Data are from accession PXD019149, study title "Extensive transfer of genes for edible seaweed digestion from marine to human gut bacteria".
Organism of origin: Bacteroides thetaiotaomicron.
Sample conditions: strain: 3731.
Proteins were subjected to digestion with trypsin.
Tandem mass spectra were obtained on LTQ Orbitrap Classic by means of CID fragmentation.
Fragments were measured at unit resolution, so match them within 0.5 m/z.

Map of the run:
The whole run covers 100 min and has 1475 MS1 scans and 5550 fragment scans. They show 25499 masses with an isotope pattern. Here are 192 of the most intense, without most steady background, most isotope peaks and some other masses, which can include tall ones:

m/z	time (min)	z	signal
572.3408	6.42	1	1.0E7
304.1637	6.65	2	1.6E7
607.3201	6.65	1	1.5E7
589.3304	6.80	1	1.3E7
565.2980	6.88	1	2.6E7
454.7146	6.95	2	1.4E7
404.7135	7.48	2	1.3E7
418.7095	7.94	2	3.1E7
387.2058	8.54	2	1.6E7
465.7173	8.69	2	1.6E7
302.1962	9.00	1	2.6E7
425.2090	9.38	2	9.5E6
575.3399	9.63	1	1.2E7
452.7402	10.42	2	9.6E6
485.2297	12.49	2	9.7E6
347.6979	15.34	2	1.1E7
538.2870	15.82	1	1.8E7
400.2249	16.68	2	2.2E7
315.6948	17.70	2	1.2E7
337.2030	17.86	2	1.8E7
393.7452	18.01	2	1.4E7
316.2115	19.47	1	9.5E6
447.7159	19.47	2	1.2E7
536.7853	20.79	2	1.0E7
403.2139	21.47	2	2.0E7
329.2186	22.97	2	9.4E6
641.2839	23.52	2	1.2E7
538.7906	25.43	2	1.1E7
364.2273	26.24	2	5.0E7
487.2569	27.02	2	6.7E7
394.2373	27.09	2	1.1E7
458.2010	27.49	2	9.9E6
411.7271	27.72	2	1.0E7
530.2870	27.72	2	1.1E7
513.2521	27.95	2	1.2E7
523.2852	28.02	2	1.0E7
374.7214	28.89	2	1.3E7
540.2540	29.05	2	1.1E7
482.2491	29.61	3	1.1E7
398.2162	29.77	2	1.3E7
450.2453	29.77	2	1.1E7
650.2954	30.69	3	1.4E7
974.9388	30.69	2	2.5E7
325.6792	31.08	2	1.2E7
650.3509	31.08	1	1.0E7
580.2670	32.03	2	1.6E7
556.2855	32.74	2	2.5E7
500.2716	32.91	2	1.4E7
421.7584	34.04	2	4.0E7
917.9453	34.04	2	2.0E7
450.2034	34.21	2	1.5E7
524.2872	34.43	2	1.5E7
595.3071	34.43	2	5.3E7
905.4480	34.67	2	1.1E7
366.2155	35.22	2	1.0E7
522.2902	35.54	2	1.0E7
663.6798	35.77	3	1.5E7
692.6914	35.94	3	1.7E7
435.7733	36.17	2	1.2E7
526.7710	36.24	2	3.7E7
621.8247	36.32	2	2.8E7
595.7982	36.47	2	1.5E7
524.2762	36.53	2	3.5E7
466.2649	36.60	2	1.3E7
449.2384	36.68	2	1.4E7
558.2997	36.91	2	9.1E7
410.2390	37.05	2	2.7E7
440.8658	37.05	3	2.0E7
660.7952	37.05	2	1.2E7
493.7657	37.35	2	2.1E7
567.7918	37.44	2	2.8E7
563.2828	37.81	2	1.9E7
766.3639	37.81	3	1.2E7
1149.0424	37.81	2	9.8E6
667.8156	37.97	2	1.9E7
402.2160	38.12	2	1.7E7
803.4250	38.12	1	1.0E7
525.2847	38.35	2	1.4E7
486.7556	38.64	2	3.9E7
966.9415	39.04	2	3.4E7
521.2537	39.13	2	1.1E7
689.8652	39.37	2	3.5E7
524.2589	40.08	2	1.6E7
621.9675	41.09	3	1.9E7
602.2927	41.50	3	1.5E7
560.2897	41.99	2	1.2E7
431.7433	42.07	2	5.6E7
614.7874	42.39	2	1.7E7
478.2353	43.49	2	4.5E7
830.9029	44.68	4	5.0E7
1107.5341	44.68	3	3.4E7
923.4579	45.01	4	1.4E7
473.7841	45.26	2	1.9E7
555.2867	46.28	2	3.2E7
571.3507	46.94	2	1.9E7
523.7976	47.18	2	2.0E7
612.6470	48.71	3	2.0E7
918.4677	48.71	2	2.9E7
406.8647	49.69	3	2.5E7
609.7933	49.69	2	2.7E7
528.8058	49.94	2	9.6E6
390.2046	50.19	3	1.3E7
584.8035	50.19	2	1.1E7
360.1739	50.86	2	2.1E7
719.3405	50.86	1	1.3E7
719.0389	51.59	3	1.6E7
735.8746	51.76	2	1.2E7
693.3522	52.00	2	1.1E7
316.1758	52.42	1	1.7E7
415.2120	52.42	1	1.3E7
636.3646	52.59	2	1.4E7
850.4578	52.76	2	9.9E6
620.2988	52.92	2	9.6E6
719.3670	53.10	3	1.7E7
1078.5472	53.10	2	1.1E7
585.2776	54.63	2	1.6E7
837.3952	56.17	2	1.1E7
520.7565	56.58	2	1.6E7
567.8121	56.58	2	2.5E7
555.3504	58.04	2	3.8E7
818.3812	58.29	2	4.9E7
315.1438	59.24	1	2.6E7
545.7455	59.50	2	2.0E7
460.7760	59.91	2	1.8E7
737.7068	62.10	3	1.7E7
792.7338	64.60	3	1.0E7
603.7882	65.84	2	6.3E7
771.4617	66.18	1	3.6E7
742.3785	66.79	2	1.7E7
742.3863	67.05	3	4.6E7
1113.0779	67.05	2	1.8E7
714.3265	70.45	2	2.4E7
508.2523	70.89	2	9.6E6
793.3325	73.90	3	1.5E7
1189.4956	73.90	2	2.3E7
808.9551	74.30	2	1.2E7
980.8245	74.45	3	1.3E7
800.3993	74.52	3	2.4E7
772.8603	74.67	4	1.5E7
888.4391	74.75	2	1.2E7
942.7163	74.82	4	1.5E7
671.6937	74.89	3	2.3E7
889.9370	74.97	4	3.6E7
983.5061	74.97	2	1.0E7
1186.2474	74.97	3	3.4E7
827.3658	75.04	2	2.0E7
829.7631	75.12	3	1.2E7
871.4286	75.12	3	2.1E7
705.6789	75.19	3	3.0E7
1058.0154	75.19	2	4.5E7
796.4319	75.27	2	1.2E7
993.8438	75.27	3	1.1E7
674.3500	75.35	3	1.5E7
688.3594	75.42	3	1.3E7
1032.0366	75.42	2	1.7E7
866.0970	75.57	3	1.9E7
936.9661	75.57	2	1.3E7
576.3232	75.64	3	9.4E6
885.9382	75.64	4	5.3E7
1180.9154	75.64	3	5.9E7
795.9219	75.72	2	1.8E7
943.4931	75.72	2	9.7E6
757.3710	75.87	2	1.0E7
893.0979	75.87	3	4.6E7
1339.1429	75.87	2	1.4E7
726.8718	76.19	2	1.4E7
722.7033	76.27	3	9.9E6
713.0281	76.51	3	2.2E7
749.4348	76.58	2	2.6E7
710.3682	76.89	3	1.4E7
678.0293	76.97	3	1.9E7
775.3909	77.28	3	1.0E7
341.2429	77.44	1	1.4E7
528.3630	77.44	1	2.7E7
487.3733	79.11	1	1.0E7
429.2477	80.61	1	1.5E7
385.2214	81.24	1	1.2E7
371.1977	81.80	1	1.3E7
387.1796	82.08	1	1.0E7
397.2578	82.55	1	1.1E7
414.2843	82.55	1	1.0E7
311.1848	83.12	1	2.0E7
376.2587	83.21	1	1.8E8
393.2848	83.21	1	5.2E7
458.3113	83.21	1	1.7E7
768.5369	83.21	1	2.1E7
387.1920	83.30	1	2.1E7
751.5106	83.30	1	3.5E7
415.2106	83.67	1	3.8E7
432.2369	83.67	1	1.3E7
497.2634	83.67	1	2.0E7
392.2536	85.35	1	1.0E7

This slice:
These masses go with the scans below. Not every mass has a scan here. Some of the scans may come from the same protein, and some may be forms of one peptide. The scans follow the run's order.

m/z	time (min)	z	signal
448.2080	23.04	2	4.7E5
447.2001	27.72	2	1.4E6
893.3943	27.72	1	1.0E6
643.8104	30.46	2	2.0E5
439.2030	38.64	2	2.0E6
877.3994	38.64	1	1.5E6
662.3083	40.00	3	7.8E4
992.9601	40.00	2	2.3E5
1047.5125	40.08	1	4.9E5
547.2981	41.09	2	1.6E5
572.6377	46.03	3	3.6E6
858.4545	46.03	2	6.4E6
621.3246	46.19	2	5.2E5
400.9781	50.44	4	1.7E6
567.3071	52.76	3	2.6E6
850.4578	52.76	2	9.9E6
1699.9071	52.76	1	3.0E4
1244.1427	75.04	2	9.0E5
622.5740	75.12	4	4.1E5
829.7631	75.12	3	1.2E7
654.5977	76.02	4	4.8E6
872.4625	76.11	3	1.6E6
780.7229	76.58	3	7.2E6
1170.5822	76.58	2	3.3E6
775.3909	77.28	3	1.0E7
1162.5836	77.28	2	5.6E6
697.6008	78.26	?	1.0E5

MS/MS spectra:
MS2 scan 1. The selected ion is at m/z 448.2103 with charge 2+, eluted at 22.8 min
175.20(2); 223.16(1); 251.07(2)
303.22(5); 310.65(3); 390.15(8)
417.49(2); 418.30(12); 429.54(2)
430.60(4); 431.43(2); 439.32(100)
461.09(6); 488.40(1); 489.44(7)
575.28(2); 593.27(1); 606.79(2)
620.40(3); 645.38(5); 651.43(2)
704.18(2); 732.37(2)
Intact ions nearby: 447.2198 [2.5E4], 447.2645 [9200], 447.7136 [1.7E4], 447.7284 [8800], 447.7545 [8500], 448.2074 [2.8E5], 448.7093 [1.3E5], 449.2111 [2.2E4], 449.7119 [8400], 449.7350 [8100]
Peak identities:
175.20 y1 +R
303.22 y2 +Q
418.30 y3 +N[+0.9840]
489.44 y4 +A
620.40 y5 +M
310.65 y5++
390.15 b3-NH3
575.28 b5-H2O
439.32 prec-H2O++
ID: QFMAN[+0.9840]QR, probability 98%

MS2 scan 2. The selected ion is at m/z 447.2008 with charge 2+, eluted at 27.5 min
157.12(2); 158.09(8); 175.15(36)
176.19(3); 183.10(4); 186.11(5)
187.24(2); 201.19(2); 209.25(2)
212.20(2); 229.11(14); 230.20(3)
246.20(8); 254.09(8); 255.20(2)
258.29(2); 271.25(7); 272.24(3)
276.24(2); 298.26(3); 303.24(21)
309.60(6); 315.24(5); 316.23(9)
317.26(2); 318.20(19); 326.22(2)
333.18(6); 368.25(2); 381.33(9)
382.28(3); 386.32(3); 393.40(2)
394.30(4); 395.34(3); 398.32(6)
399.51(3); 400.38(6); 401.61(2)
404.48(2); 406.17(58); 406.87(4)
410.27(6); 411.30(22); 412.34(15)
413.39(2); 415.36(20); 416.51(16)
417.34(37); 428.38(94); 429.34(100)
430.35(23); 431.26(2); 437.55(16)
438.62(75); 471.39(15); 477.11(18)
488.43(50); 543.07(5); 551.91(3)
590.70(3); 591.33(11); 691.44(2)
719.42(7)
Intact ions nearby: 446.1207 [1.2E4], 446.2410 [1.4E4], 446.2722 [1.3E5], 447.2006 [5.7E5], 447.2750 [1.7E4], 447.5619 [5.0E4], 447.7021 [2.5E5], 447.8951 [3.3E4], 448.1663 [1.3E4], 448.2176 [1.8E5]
Peak identities:
175.15 y1 +R
303.24 y2 +Q
417.34 y3 +N
488.43 y4 +A
318.20 y5++ +M[+15.9949]
406.17 b3 +[-17.0265]-QFM[+15.9949]
477.11 b4 +A
591.33 b5 +N
719.42 b6 +Q
157.12 y1-H2O
471.39 y4-NH3
438.62 prec-H2O++
ID: [-17.0265]-QFM[+15.9949]ANQR, probability 98%

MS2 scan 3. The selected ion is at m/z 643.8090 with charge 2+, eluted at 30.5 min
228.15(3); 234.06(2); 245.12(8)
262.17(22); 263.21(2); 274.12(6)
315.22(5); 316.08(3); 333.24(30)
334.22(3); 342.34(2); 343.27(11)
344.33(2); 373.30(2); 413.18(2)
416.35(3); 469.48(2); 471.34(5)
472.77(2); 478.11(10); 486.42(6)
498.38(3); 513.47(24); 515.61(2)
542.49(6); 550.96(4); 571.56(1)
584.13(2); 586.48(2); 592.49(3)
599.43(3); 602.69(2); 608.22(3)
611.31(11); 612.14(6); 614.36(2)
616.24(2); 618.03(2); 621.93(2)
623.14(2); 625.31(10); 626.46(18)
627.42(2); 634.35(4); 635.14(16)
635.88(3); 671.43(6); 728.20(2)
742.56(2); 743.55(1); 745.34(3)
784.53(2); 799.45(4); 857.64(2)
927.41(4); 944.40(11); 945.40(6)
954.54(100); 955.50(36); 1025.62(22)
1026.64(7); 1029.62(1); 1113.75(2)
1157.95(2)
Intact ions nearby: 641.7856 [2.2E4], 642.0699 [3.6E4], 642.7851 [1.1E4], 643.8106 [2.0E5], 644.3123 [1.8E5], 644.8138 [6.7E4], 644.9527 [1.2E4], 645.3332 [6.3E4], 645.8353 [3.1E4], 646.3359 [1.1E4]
Peak identities:
343.27 y3 +PAR
471.34 y4 +Q
542.49 y5 +A
671.43 y6 +E
742.56 y7 +A
954.54 y9 +PD
478.11 y9++
1025.62 y10 +A
513.47 y10++
262.17 b2 +NF
333.24 b3 +A
745.34 b7
944.40 b9 +AQ
228.15 y2-H2O
245.12 b2-NH3
315.22 b3-H2O
599.43 b6-NH3
799.45 b8-NH3
927.41 b9-NH3
635.14 prec-H2O++
945.40 b9 13C
955.50 y9 13C
1026.64 y10 13C
ID: NFAPDAEAQPAR, probability 99%

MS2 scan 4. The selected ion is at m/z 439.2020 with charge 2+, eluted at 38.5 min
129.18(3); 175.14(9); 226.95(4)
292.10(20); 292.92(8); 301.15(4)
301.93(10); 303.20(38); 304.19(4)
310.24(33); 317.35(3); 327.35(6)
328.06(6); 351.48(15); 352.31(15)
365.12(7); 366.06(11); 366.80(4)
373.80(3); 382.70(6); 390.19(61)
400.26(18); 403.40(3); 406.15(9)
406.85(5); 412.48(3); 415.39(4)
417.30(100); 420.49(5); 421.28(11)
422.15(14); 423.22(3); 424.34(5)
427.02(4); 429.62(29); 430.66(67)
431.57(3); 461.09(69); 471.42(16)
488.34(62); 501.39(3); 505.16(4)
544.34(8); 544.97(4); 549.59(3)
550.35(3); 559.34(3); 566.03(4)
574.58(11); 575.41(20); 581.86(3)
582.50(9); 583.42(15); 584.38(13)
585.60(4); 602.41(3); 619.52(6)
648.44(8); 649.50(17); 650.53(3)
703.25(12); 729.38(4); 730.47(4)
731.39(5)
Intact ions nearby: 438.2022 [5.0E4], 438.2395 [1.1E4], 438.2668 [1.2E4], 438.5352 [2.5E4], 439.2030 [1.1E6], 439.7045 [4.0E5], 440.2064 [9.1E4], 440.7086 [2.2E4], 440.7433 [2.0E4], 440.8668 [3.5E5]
Compared with scan 2, this peptide measures about 16.00 Da lighter. The peaks in common include scan 2's y1, y2, y3 and y4. Moved by the same mass, divided by the ion's charge: scan 2's b3 to 390.19, b4 to 461.09, b5 to 575.41, b6 to 703.25, y5++ to 310.24.
Peak identities:
175.14 y1 +R
303.20 y2 +Q
417.30 y3 +N
488.34 y4 +A
310.24 y5++ +M
390.19 b3 +[-17.0265]-QFM
461.09 b4 +A
575.41 b5 +N
703.25 b6 +Q
400.26 y3-NH3
430.66 prec-H2O++
ID: [-17.0265]-QFMANQR, probability 98%

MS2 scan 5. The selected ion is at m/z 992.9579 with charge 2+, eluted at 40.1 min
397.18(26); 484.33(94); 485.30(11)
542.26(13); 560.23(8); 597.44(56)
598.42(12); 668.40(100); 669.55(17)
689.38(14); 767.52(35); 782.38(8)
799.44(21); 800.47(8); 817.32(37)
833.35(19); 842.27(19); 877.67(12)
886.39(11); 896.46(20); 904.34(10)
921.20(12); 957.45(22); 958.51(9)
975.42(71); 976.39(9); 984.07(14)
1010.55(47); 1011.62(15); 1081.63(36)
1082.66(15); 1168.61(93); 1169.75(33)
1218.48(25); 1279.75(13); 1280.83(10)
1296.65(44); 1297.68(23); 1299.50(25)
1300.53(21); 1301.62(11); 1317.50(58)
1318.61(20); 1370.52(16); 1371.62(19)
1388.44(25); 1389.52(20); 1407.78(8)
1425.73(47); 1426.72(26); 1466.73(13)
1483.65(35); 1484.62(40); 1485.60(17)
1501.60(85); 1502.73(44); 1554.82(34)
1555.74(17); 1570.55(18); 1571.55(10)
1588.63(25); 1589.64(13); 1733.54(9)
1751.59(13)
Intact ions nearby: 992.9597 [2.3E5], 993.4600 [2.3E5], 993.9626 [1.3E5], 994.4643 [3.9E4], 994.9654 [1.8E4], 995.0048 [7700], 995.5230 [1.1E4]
Peak identities:
397.18 y3 +YSK
484.33 y4 +S
597.44 y5 +L
668.40 y6 +A
767.52 y7 +V
896.46 y8 +E
1010.55 y9 +N
1081.63 y10 +A
1168.61 y11 +S
1296.65 y12 +Q
1425.73 y13 +E
1554.82 y14 +E
877.67 y16++ +AQ
921.20 y17++ +S
560.23 b6
689.38 b7 +E
817.32 b8 +Q
904.34 b9 +S
975.42 b10 +A
1218.48 b12 +NE
1317.50 b13 +V
1501.60 b15 +AL
1588.63 b16 +S
1407.78 y13-H2O
542.26 b6-H2O
799.44 b8-H2O
886.39 b9-H2O
957.45 b10-H2O
1299.50 b13-H2O
1370.52 b14-H2O
1371.62 b14-NH3
1483.65 b15-H2O
1484.62 b15-NH3
984.07 prec-H2O++
485.30 y4 13C
598.42 y5 13C
669.55 y6 13C
800.47 b8-H2O 13C
958.51 b10-H2O 13C
976.39 b10 13C
1011.62 y9 13C
1082.66 y10 13C
1169.75 y11 13C
1297.68 y12 13C
1318.61 b13 13C
1426.72 y13 13C
1485.60 b15-NH3 13C
1502.73 b15 13C
1555.74 y14 13C
1589.64 b16 13C
ID: SGSAQEEQSANEVALSYSK, probability 99%

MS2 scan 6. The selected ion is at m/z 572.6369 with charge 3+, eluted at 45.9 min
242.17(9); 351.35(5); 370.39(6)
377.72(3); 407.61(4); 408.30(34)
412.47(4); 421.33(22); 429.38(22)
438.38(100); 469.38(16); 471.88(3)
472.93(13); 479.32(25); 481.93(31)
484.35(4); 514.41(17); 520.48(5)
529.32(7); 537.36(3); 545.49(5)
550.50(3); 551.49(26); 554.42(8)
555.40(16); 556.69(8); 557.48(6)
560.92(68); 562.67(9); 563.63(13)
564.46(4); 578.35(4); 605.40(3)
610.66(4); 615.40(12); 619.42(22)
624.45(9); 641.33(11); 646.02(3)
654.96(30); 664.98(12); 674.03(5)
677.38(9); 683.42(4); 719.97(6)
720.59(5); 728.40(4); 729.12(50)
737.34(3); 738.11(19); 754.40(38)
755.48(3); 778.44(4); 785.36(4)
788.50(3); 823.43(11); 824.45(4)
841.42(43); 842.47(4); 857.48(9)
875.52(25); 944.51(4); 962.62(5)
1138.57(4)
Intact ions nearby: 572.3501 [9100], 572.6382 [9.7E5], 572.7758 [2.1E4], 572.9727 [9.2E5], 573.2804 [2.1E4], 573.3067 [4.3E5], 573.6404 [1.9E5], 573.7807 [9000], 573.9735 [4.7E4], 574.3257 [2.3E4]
Peak identities:
351.35 y3 +GM[+15.9949]K
408.30 y4 +G
479.32 y5 +A
578.35 y6 +V
677.38 y7 +V
778.44 y8 +T
875.52 y9 +P
438.38 y9++
962.62 y10 +S
481.93 y10++
624.45 y13++ +GDI
674.03 y14++ +V
738.11 y15++ +Q
242.17 b2 +IQ
370.39 b3 +Q
469.38 b4 +V
641.33 b6 +GD
754.40 b7 +I
841.42 b8 +S
421.33 b8++
520.48 b10++ +PT
1138.57 b11 +V
619.42 b12++ +V
654.96 b13++ +A
683.42 b14++ +G
857.48 y9-H2O
429.38 y9-H2O++
472.93 y10-H2O++
615.40 y13-H2O++
664.98 y14-H2O++
729.12 y15-H2O++
823.43 b8-H2O
560.92 b11-H2O++
755.48 b7 13C
824.45 b8-H2O 13C
842.47 b8 13C
ID: IQQVGDISPTVVAGGM[+15.9949]K, probability 99%

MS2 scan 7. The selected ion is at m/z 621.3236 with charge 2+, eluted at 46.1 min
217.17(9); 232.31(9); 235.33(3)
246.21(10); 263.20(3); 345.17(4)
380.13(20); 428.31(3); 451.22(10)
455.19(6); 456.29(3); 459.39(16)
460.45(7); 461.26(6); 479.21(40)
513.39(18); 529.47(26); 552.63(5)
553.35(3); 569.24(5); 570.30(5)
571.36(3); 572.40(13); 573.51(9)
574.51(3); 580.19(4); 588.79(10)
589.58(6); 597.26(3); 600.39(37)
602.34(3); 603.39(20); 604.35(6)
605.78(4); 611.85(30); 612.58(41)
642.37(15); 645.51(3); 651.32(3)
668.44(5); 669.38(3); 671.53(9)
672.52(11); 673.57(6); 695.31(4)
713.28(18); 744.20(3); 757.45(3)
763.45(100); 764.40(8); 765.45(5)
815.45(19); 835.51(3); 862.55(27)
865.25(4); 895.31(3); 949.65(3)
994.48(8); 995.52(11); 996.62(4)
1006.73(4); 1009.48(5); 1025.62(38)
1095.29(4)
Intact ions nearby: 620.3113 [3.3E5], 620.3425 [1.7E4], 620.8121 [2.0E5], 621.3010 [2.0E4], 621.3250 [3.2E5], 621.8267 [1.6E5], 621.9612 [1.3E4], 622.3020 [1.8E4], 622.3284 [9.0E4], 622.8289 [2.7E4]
Peak identities:
529.47 y5
600.39 y6 +A
763.45 y7 +Y
862.55 y8 +V
1025.62 y9 +Y
513.39 y9++
217.17 b2 +SE
380.13 b3 +Y
479.21 b4 +V
642.37 b5 +Y
713.28 b6 +A
994.48 b9 +PLA
695.31 b6-H2O
451.22 a4
612.58 prec-H2O++
764.40 y7 13C
ID: SEYVYAPLATK, probability 99%

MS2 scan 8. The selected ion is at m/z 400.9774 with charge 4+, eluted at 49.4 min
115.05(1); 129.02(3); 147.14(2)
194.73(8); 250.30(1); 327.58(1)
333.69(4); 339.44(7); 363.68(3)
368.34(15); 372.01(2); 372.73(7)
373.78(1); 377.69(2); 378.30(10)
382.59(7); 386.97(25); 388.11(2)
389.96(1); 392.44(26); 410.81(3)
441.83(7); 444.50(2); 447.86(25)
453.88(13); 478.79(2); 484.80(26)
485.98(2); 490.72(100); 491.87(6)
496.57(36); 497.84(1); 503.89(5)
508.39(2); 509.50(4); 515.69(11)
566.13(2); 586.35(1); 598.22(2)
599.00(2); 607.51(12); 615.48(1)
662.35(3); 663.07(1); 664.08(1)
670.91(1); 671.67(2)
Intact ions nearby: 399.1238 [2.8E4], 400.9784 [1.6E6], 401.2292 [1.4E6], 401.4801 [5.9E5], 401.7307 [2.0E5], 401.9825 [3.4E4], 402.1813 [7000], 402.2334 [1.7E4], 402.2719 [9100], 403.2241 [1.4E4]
Peak identities: no assignments
ID: no reliable match

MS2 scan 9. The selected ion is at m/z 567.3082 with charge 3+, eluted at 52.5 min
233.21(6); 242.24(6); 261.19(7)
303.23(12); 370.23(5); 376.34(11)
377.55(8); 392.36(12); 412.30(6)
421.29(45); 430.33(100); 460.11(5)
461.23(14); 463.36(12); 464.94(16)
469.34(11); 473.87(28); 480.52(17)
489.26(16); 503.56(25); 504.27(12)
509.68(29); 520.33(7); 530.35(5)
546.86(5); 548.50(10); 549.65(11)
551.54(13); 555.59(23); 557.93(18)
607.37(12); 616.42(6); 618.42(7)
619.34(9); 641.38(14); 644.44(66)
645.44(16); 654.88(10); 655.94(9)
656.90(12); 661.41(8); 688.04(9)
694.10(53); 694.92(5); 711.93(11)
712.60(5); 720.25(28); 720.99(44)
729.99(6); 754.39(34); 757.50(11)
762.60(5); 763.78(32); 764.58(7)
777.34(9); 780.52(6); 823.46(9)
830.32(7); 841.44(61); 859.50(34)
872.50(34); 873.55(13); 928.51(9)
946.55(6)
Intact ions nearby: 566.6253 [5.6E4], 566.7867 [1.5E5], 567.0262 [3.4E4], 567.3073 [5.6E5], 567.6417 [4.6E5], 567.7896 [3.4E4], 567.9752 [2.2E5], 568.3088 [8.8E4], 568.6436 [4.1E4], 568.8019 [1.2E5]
Against scan 6, the neutral mass is about 15.99 Da lighter. The peaks in common include scan 6's b4, b6, b7, b8, b8++, b10++, b12++ and b13++. Shifted by that mass: that scan's y4 to 392.36, y5 to 463.36, y7 to 661.41, y8 to 762.60, y9 to 859.50.
Peak identities:
392.36 y4
463.36 y5 +A
661.41 y7 +VV
762.60 y8 +T
859.50 y9 +P
430.33 y9++
946.55 y10 +S
473.87 y10++
530.35 y11++ +I
616.42 y13++ +GD
729.99 y15++ +QV
242.24 b2 +IQ
370.23 b3 +Q
469.34 b4 +V
641.38 b6 +GD
754.39 b7 +I
841.44 b8 +S
421.29 b8++
520.33 b10++ +PT
619.34 b12++ +VV
654.88 b13++ +A
711.93 b15++ +GG
777.34 b16++ +M
261.19 y2-NH3
823.46 b8-H2O
412.30 b8-H2O++
ID: IQQVGDISPTVVAGGMK, probability 99%

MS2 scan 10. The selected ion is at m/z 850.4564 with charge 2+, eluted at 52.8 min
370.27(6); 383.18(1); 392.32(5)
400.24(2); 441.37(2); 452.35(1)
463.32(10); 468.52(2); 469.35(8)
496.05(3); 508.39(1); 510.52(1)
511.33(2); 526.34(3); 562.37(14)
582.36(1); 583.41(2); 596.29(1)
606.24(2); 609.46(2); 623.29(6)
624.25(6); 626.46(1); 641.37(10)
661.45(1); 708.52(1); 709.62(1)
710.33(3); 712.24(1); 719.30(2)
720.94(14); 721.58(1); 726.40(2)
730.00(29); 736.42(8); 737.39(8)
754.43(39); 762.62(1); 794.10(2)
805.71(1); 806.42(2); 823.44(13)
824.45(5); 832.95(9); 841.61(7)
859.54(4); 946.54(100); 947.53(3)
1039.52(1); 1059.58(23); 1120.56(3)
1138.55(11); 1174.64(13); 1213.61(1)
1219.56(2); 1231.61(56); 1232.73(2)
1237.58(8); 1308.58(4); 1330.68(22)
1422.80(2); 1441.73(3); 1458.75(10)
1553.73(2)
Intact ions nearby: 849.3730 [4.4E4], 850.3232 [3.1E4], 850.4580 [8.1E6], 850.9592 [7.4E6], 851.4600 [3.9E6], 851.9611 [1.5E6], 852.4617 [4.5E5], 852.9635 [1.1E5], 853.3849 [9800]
The same neutral mass as scan 9, at another charge and at about the same time. Recurring here: scan 9's b6, b7, y4, y5, y7, y9, y10 and y15++.
Peak identities:
392.32 y4
463.32 y5 +A
562.37 y6 +V
661.45 y7 +V
859.54 y9 +PT
946.54 y10 +S
1059.58 y11 +I
1174.64 y12 +D
1231.61 y13 +G
1330.68 y14 +V
1458.75 y15 +Q
730.00 y15++
794.10 y16++ +Q
370.27 b3 +IQQ
469.35 b4 +V
526.34 b5 +G
641.37 b6 +D
754.43 b7 +I
1138.55 b11
1237.58 b12 +V
1422.80 b15 +AGG
1553.73 b16 +M
1441.73 y15-NH3
720.94 y15-H2O++
623.29 b6-H2O
736.42 b7-H2O
823.44 b8-H2O
1120.56 b11-H2O
726.40 a7
947.53 y10 13C
1232.73 y13 13C
ID: IQQVGDISPTVVAGGMK, probability 99%

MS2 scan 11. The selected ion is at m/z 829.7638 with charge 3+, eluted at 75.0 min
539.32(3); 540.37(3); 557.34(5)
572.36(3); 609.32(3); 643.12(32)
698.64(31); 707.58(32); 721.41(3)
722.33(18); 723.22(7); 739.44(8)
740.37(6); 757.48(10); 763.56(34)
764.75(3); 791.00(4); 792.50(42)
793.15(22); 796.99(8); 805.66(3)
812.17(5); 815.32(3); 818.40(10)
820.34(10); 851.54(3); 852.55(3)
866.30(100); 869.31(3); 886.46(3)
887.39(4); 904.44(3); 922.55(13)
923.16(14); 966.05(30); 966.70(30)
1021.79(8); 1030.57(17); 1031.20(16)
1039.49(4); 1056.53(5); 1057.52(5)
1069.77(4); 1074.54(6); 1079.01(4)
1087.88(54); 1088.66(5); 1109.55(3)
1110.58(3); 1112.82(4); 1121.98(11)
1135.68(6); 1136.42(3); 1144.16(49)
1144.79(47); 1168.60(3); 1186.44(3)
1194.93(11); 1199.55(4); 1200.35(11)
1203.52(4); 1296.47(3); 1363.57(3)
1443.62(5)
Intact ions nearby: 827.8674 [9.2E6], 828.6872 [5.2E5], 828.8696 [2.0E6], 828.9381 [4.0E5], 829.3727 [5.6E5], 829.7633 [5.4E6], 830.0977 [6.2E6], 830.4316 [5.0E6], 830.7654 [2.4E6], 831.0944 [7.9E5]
Peak identities:
643.12 y11++
707.58 y12++ +E
792.50 y14++ +GI
866.30 y15++ +F
922.55 y16++ +I
966.05 y17++ +S
1030.57 y18++ +E
1087.88 y19++ +N
1144.16 y20++ +L
1194.93 y21++ +T
796.99 y21+++
557.34 b5
757.48 b7 +SI
904.44 b8 +F
1074.54 b10 +GI
1203.52 b11 +E
1121.98 b20++
539.32 b5-H2O
739.44 b7-H2O
886.46 b8-H2O
1057.52 b10-NH3
ID: VTLNESIFGIEPNDHAIYLDVK, probability 99%

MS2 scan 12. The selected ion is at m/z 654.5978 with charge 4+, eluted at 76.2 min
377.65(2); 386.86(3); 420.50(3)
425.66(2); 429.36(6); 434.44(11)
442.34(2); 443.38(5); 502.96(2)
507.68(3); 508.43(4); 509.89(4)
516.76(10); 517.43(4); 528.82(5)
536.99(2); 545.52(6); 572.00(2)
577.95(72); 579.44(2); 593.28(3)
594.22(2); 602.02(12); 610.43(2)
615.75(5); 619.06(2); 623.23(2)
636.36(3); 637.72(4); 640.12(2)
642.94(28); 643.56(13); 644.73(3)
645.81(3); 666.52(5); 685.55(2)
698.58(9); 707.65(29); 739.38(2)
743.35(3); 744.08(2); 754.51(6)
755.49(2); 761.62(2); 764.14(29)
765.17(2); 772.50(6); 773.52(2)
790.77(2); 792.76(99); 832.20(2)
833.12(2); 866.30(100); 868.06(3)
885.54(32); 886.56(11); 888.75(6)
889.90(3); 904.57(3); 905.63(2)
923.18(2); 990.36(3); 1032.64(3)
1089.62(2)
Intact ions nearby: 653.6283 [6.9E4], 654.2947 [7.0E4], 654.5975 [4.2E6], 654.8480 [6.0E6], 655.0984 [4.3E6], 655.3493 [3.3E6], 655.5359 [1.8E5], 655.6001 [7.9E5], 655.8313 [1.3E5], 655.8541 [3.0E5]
Against scan 11, this peptide measures about 128.09 Da heavier. Shared peaks include scan 11's y11++, y12++, y14++ and y15++. Shifted by that mass: that scan's b7 to 885.54 (b8 here), b8 to 1032.64 (b9 here).
Peak identities:
642.94 y11++
707.65 y12++ +E
764.14 y13++ +I
792.76 y14++ +G
866.30 y15++ +F
577.95 y15+++
442.34 b4
772.50 b7 +NES
885.54 b8 +I
1032.64 b9 +F
516.76 b9++
1089.62 b10 +G
602.02 b11++ +I
666.52 b12++ +E
698.58 y12-H2O++
754.51 b7-H2O
434.44 b8-H2O++
773.52 b7 13C
886.56 b8 13C
ID: KVTLNESIFGIEPNDHAIYLDVK, probability 99%

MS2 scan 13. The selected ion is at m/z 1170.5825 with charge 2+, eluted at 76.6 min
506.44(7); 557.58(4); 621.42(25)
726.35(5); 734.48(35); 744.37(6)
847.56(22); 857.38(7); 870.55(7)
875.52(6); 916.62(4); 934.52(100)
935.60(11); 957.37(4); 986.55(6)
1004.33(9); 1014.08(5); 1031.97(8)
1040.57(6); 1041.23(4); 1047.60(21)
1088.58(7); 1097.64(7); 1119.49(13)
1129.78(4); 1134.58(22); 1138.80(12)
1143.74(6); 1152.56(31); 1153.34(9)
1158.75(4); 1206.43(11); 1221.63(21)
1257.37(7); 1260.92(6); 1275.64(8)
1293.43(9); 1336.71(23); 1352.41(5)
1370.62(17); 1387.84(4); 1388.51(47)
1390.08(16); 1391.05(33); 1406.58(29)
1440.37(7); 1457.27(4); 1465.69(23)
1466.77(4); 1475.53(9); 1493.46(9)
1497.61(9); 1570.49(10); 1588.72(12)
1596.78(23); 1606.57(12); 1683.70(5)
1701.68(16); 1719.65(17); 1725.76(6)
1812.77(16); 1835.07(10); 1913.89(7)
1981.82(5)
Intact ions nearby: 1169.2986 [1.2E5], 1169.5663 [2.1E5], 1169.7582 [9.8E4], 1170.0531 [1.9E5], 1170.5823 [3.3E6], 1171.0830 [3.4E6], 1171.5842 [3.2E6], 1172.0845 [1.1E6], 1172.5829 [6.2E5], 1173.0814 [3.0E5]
Peak identities:
506.44 y4
621.42 y5 +D
734.48 y6 +L
847.56 y7 +L
934.52 y8 +S
1047.60 y9 +I
1134.58 y10 +S
1221.63 y11 +S
1336.71 y12 +D
1465.69 y13 +E
1596.78 y14 +M
1725.76 y15 +E
1812.77 y16 +S
1913.89 y17 +T
957.37 y17++
1014.08 y18++ +L
744.37 b7
875.52 b8 +M
1004.33 b9 +E
1119.49 b10 +D
1206.43 b11 +S
1293.43 b12 +S
1406.58 b13 +I
1981.82 b18
916.62 y8-H2O
1040.57 y19-H2O++
726.35 b7-H2O
857.38 b8-H2O
986.55 b9-H2O
1275.64 b12-H2O
1388.51 b13-H2O
1475.53 b14-H2O
1588.72 b15-H2O
935.60 y8 13C
1466.77 y13 13C
ID: IEALTSEMEDSSISLLDM[+15.9949]VIK, probability 99%

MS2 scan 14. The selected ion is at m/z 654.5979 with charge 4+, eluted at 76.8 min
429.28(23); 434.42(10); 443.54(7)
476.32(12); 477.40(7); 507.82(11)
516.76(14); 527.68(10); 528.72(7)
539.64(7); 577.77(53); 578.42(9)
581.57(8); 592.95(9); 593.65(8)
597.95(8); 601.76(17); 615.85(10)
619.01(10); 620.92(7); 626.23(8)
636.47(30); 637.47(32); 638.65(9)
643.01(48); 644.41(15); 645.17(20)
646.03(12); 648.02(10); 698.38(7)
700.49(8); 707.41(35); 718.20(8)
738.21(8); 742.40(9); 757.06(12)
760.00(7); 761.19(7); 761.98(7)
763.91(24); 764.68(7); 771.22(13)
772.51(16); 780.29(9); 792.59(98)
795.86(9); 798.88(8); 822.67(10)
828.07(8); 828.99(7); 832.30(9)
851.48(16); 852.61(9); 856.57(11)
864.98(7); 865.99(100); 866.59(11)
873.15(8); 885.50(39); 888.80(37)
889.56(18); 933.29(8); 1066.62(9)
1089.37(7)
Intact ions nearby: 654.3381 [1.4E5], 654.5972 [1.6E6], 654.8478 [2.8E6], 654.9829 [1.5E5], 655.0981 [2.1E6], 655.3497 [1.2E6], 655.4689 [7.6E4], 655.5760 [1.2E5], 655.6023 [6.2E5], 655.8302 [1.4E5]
Same precursor as scan 12. Recurring here: that scan's b7, b8, b11++, y11++, y12++, y14++, y15++ and y15+++.
Peak identities:
637.47 y5
643.01 y11++
707.41 y12++ +E
792.59 y14++ +GI
865.99 y15++ +F
577.77 y15+++
772.51 b7
885.50 b8 +I
443.54 b8++
601.76 b11++ +FGI
698.38 y12-H2O++
638.65 y5 13C
ID: KVTLNESIFGIEPNDHAIYLDVK, probability 90%

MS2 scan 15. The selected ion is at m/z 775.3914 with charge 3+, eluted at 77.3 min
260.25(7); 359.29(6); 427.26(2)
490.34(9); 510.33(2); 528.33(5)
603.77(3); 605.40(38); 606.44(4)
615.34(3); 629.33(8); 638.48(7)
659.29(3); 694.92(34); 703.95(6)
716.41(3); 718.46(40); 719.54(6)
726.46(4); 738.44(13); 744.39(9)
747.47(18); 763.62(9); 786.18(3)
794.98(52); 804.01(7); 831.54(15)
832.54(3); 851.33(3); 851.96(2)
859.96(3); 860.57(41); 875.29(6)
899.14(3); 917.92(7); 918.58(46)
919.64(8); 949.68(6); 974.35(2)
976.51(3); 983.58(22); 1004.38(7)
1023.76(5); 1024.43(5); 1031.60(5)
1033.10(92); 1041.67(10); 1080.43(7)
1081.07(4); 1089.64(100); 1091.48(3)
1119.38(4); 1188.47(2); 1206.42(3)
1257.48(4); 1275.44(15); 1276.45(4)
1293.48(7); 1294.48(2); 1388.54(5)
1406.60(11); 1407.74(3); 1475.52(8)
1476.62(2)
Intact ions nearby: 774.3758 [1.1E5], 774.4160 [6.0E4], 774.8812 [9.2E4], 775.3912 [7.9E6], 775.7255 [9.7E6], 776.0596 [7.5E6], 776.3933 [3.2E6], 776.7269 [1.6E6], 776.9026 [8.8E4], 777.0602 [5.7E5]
Compared with scan 13, this peptide measures about 16.00 Da lighter. Shared peaks include scan 13's b7, b9, b10, b11, b12 and b13. Moved by the same mass: scan 13's y4 to 490.34, y5 to 605.40, y6 to 718.46, y7 to 831.54, y8 to 918.58.
Peak identities:
260.25 y2 +IK
359.29 y3 +V
490.34 y4 +M
605.40 y5 +D
718.46 y6 +L
831.54 y7 +L
918.58 y8 +S
1031.60 y9 +I
899.14 y16++
949.68 y17++ +T
1041.67 y19++ +AL
427.26 b4
528.33 b5 +T
615.34 b6 +S
744.39 b7 +E
1004.38 b9 +ME
1119.38 b10 +D
1206.42 b11 +S
1293.48 b12 +S
1406.60 b13 +I
703.95 b13++
747.47 b14++ +S
804.01 b15++ +L
860.57 b16++ +L
917.92 b17++ +D
983.58 b18++ +M
1033.10 b19++ +V
1089.64 b20++ +I
510.33 b5-H2O
726.46 b7-H2O
694.92 b13-H2O++
738.44 b14-H2O++
794.98 b15-H2O++
976.51 a9
606.44 y5 13C
719.54 y6 13C
832.54 y7 13C
919.64 y8 13C
1294.48 b12 13C
1407.74 b13 13C
ID: IEALTSEMEDSSISLLDMVIK, probability 99%

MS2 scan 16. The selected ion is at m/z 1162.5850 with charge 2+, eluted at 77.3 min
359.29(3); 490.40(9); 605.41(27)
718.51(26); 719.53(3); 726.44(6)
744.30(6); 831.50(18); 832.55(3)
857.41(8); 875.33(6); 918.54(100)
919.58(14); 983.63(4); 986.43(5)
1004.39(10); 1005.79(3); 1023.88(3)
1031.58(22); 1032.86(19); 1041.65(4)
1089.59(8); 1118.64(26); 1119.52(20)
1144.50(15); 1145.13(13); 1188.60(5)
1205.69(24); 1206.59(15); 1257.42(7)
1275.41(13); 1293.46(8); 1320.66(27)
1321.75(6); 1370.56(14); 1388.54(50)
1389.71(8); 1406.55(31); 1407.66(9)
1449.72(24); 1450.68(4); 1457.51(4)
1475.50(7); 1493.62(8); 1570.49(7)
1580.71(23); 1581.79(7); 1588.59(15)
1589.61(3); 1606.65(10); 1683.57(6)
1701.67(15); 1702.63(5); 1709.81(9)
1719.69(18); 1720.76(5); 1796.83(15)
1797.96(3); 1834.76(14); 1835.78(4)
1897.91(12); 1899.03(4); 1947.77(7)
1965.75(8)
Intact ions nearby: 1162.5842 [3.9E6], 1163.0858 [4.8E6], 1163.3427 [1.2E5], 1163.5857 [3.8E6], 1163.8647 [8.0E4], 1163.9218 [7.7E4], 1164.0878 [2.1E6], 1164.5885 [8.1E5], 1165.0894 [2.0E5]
The same neutral mass as scan 15, at another charge and at about the same time. Recurring here: scan 15's y3, y4, y5, y6, y7, y8, y9 and y19++.
Peak identities:
359.29 y3 +VIK
490.40 y4 +M
605.41 y5 +D
718.51 y6 +L
831.50 y7 +L
918.54 y8 +S
1031.58 y9 +I
1118.64 y10 +S
1205.69 y11 +S
1320.66 y12 +D
1449.72 y13 +E
1580.71 y14 +M
1709.81 y15 +E
1796.83 y16 +S
1897.91 y17 +T
1041.65 y19++ +AL
744.30 b7
875.33 b8 +M
1004.39 b9 +E
1293.46 b12 +DSS
1406.55 b13 +I
1493.62 b14 +S
1606.65 b15 +L
1719.69 b16 +L
1834.76 b17 +D
1965.75 b18 +M
726.44 b7-H2O
857.41 b8-H2O
986.43 b9-H2O
1388.54 b13-H2O
1475.50 b14-H2O
1947.77 b18-H2O
719.53 y6 13C
832.55 y7 13C
919.58 y8 13C
1321.75 y12 13C
1389.71 b13-H2O 13C
1407.66 b13 13C
1450.68 y13 13C
1581.79 y14 13C
1720.76 b16 13C
1797.96 y16 13C
1835.78 b17 13C
1899.03 y17 13C
ID: IEALTSEMEDSSISLLDMVIK, probability 99%

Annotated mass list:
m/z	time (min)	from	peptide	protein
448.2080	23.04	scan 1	QFMAN[+0.9840]QR	rplD
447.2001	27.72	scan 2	[-17.0265]-QFM[+15.9949]ANQR	rplD
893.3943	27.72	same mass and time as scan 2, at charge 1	[-17.0265]-QFM[+15.9949]ANQR	rplD
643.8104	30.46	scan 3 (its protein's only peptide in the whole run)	NFAPDAEAQPAR	ABC transporter permease (A0AAW4Z6I5) (rests on one peptide)
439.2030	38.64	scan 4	[-17.0265]-QFMANQR	rplD
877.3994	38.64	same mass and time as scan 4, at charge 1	[-17.0265]-QFMANQR	rplD
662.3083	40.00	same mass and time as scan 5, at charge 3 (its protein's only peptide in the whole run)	SGSAQEEQSANEVALSYSK	DUF1080 domain-containing protein (A0A6A2HMF2) (rests on one peptide)
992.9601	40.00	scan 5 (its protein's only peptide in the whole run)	SGSAQEEQSANEVALSYSK	DUF1080 domain-containing protein (A0A6A2HMF2) (rests on one peptide)
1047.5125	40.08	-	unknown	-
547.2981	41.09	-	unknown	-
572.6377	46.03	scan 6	IQQVGDISPTVVAGGM[+15.9949]K	Flagellar motor protein MotA (A0A0P0FB67)
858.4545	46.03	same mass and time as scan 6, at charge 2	IQQVGDISPTVVAGGM[+15.9949]K	Flagellar motor protein MotA (A0A0P0FB67)
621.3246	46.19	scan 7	SEYVYAPLATK	LptE family protein (A0A139JRW4)
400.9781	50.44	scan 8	unknown	-
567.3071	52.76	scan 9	IQQVGDISPTVVAGGMK	Flagellar motor protein MotA (A0A0P0FB67)
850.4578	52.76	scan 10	IQQVGDISPTVVAGGMK	Flagellar motor protein MotA (A0A0P0FB67)
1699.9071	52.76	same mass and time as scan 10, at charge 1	IQQVGDISPTVVAGGMK	Flagellar motor protein MotA (A0A0P0FB67)
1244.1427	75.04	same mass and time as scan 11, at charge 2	VTLNESIFGIEPNDHAIYLDVK	rplD
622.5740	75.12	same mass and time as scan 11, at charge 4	VTLNESIFGIEPNDHAIYLDVK	rplD
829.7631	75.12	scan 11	VTLNESIFGIEPNDHAIYLDVK	rplD
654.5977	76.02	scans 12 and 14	KVTLNESIFGIEPNDHAIYLDVK	rplD
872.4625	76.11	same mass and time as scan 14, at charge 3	KVTLNESIFGIEPNDHAIYLDVK	rplD
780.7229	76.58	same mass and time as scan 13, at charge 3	IEALTSEMEDSSISLLDM[+15.9949]VIK	Flagellar motor protein MotA (A0A0P0FB67)
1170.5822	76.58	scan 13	IEALTSEMEDSSISLLDM[+15.9949]VIK	Flagellar motor protein MotA (A0A0P0FB67)
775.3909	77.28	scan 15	IEALTSEMEDSSISLLDMVIK	Flagellar motor protein MotA (A0A0P0FB67)
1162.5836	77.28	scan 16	IEALTSEMEDSSISLLDMVIK	Flagellar motor protein MotA (A0A0P0FB67)
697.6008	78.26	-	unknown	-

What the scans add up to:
- Scans 1, 2, 4, 11, 12 and 14: 3 peptides of Large ribosomal subunit protein uL4 (rplD, Q8A477). These scans cover residues 16-45 of its 208 residues.
- Scans 6, 9, 10, 13, 15 and 16: 2 peptides of Flagellar motor protein MotA (BatF92_33570, A0A0P0FB67). These scans cover residues 197-213 and 240-260 of its 267 residues.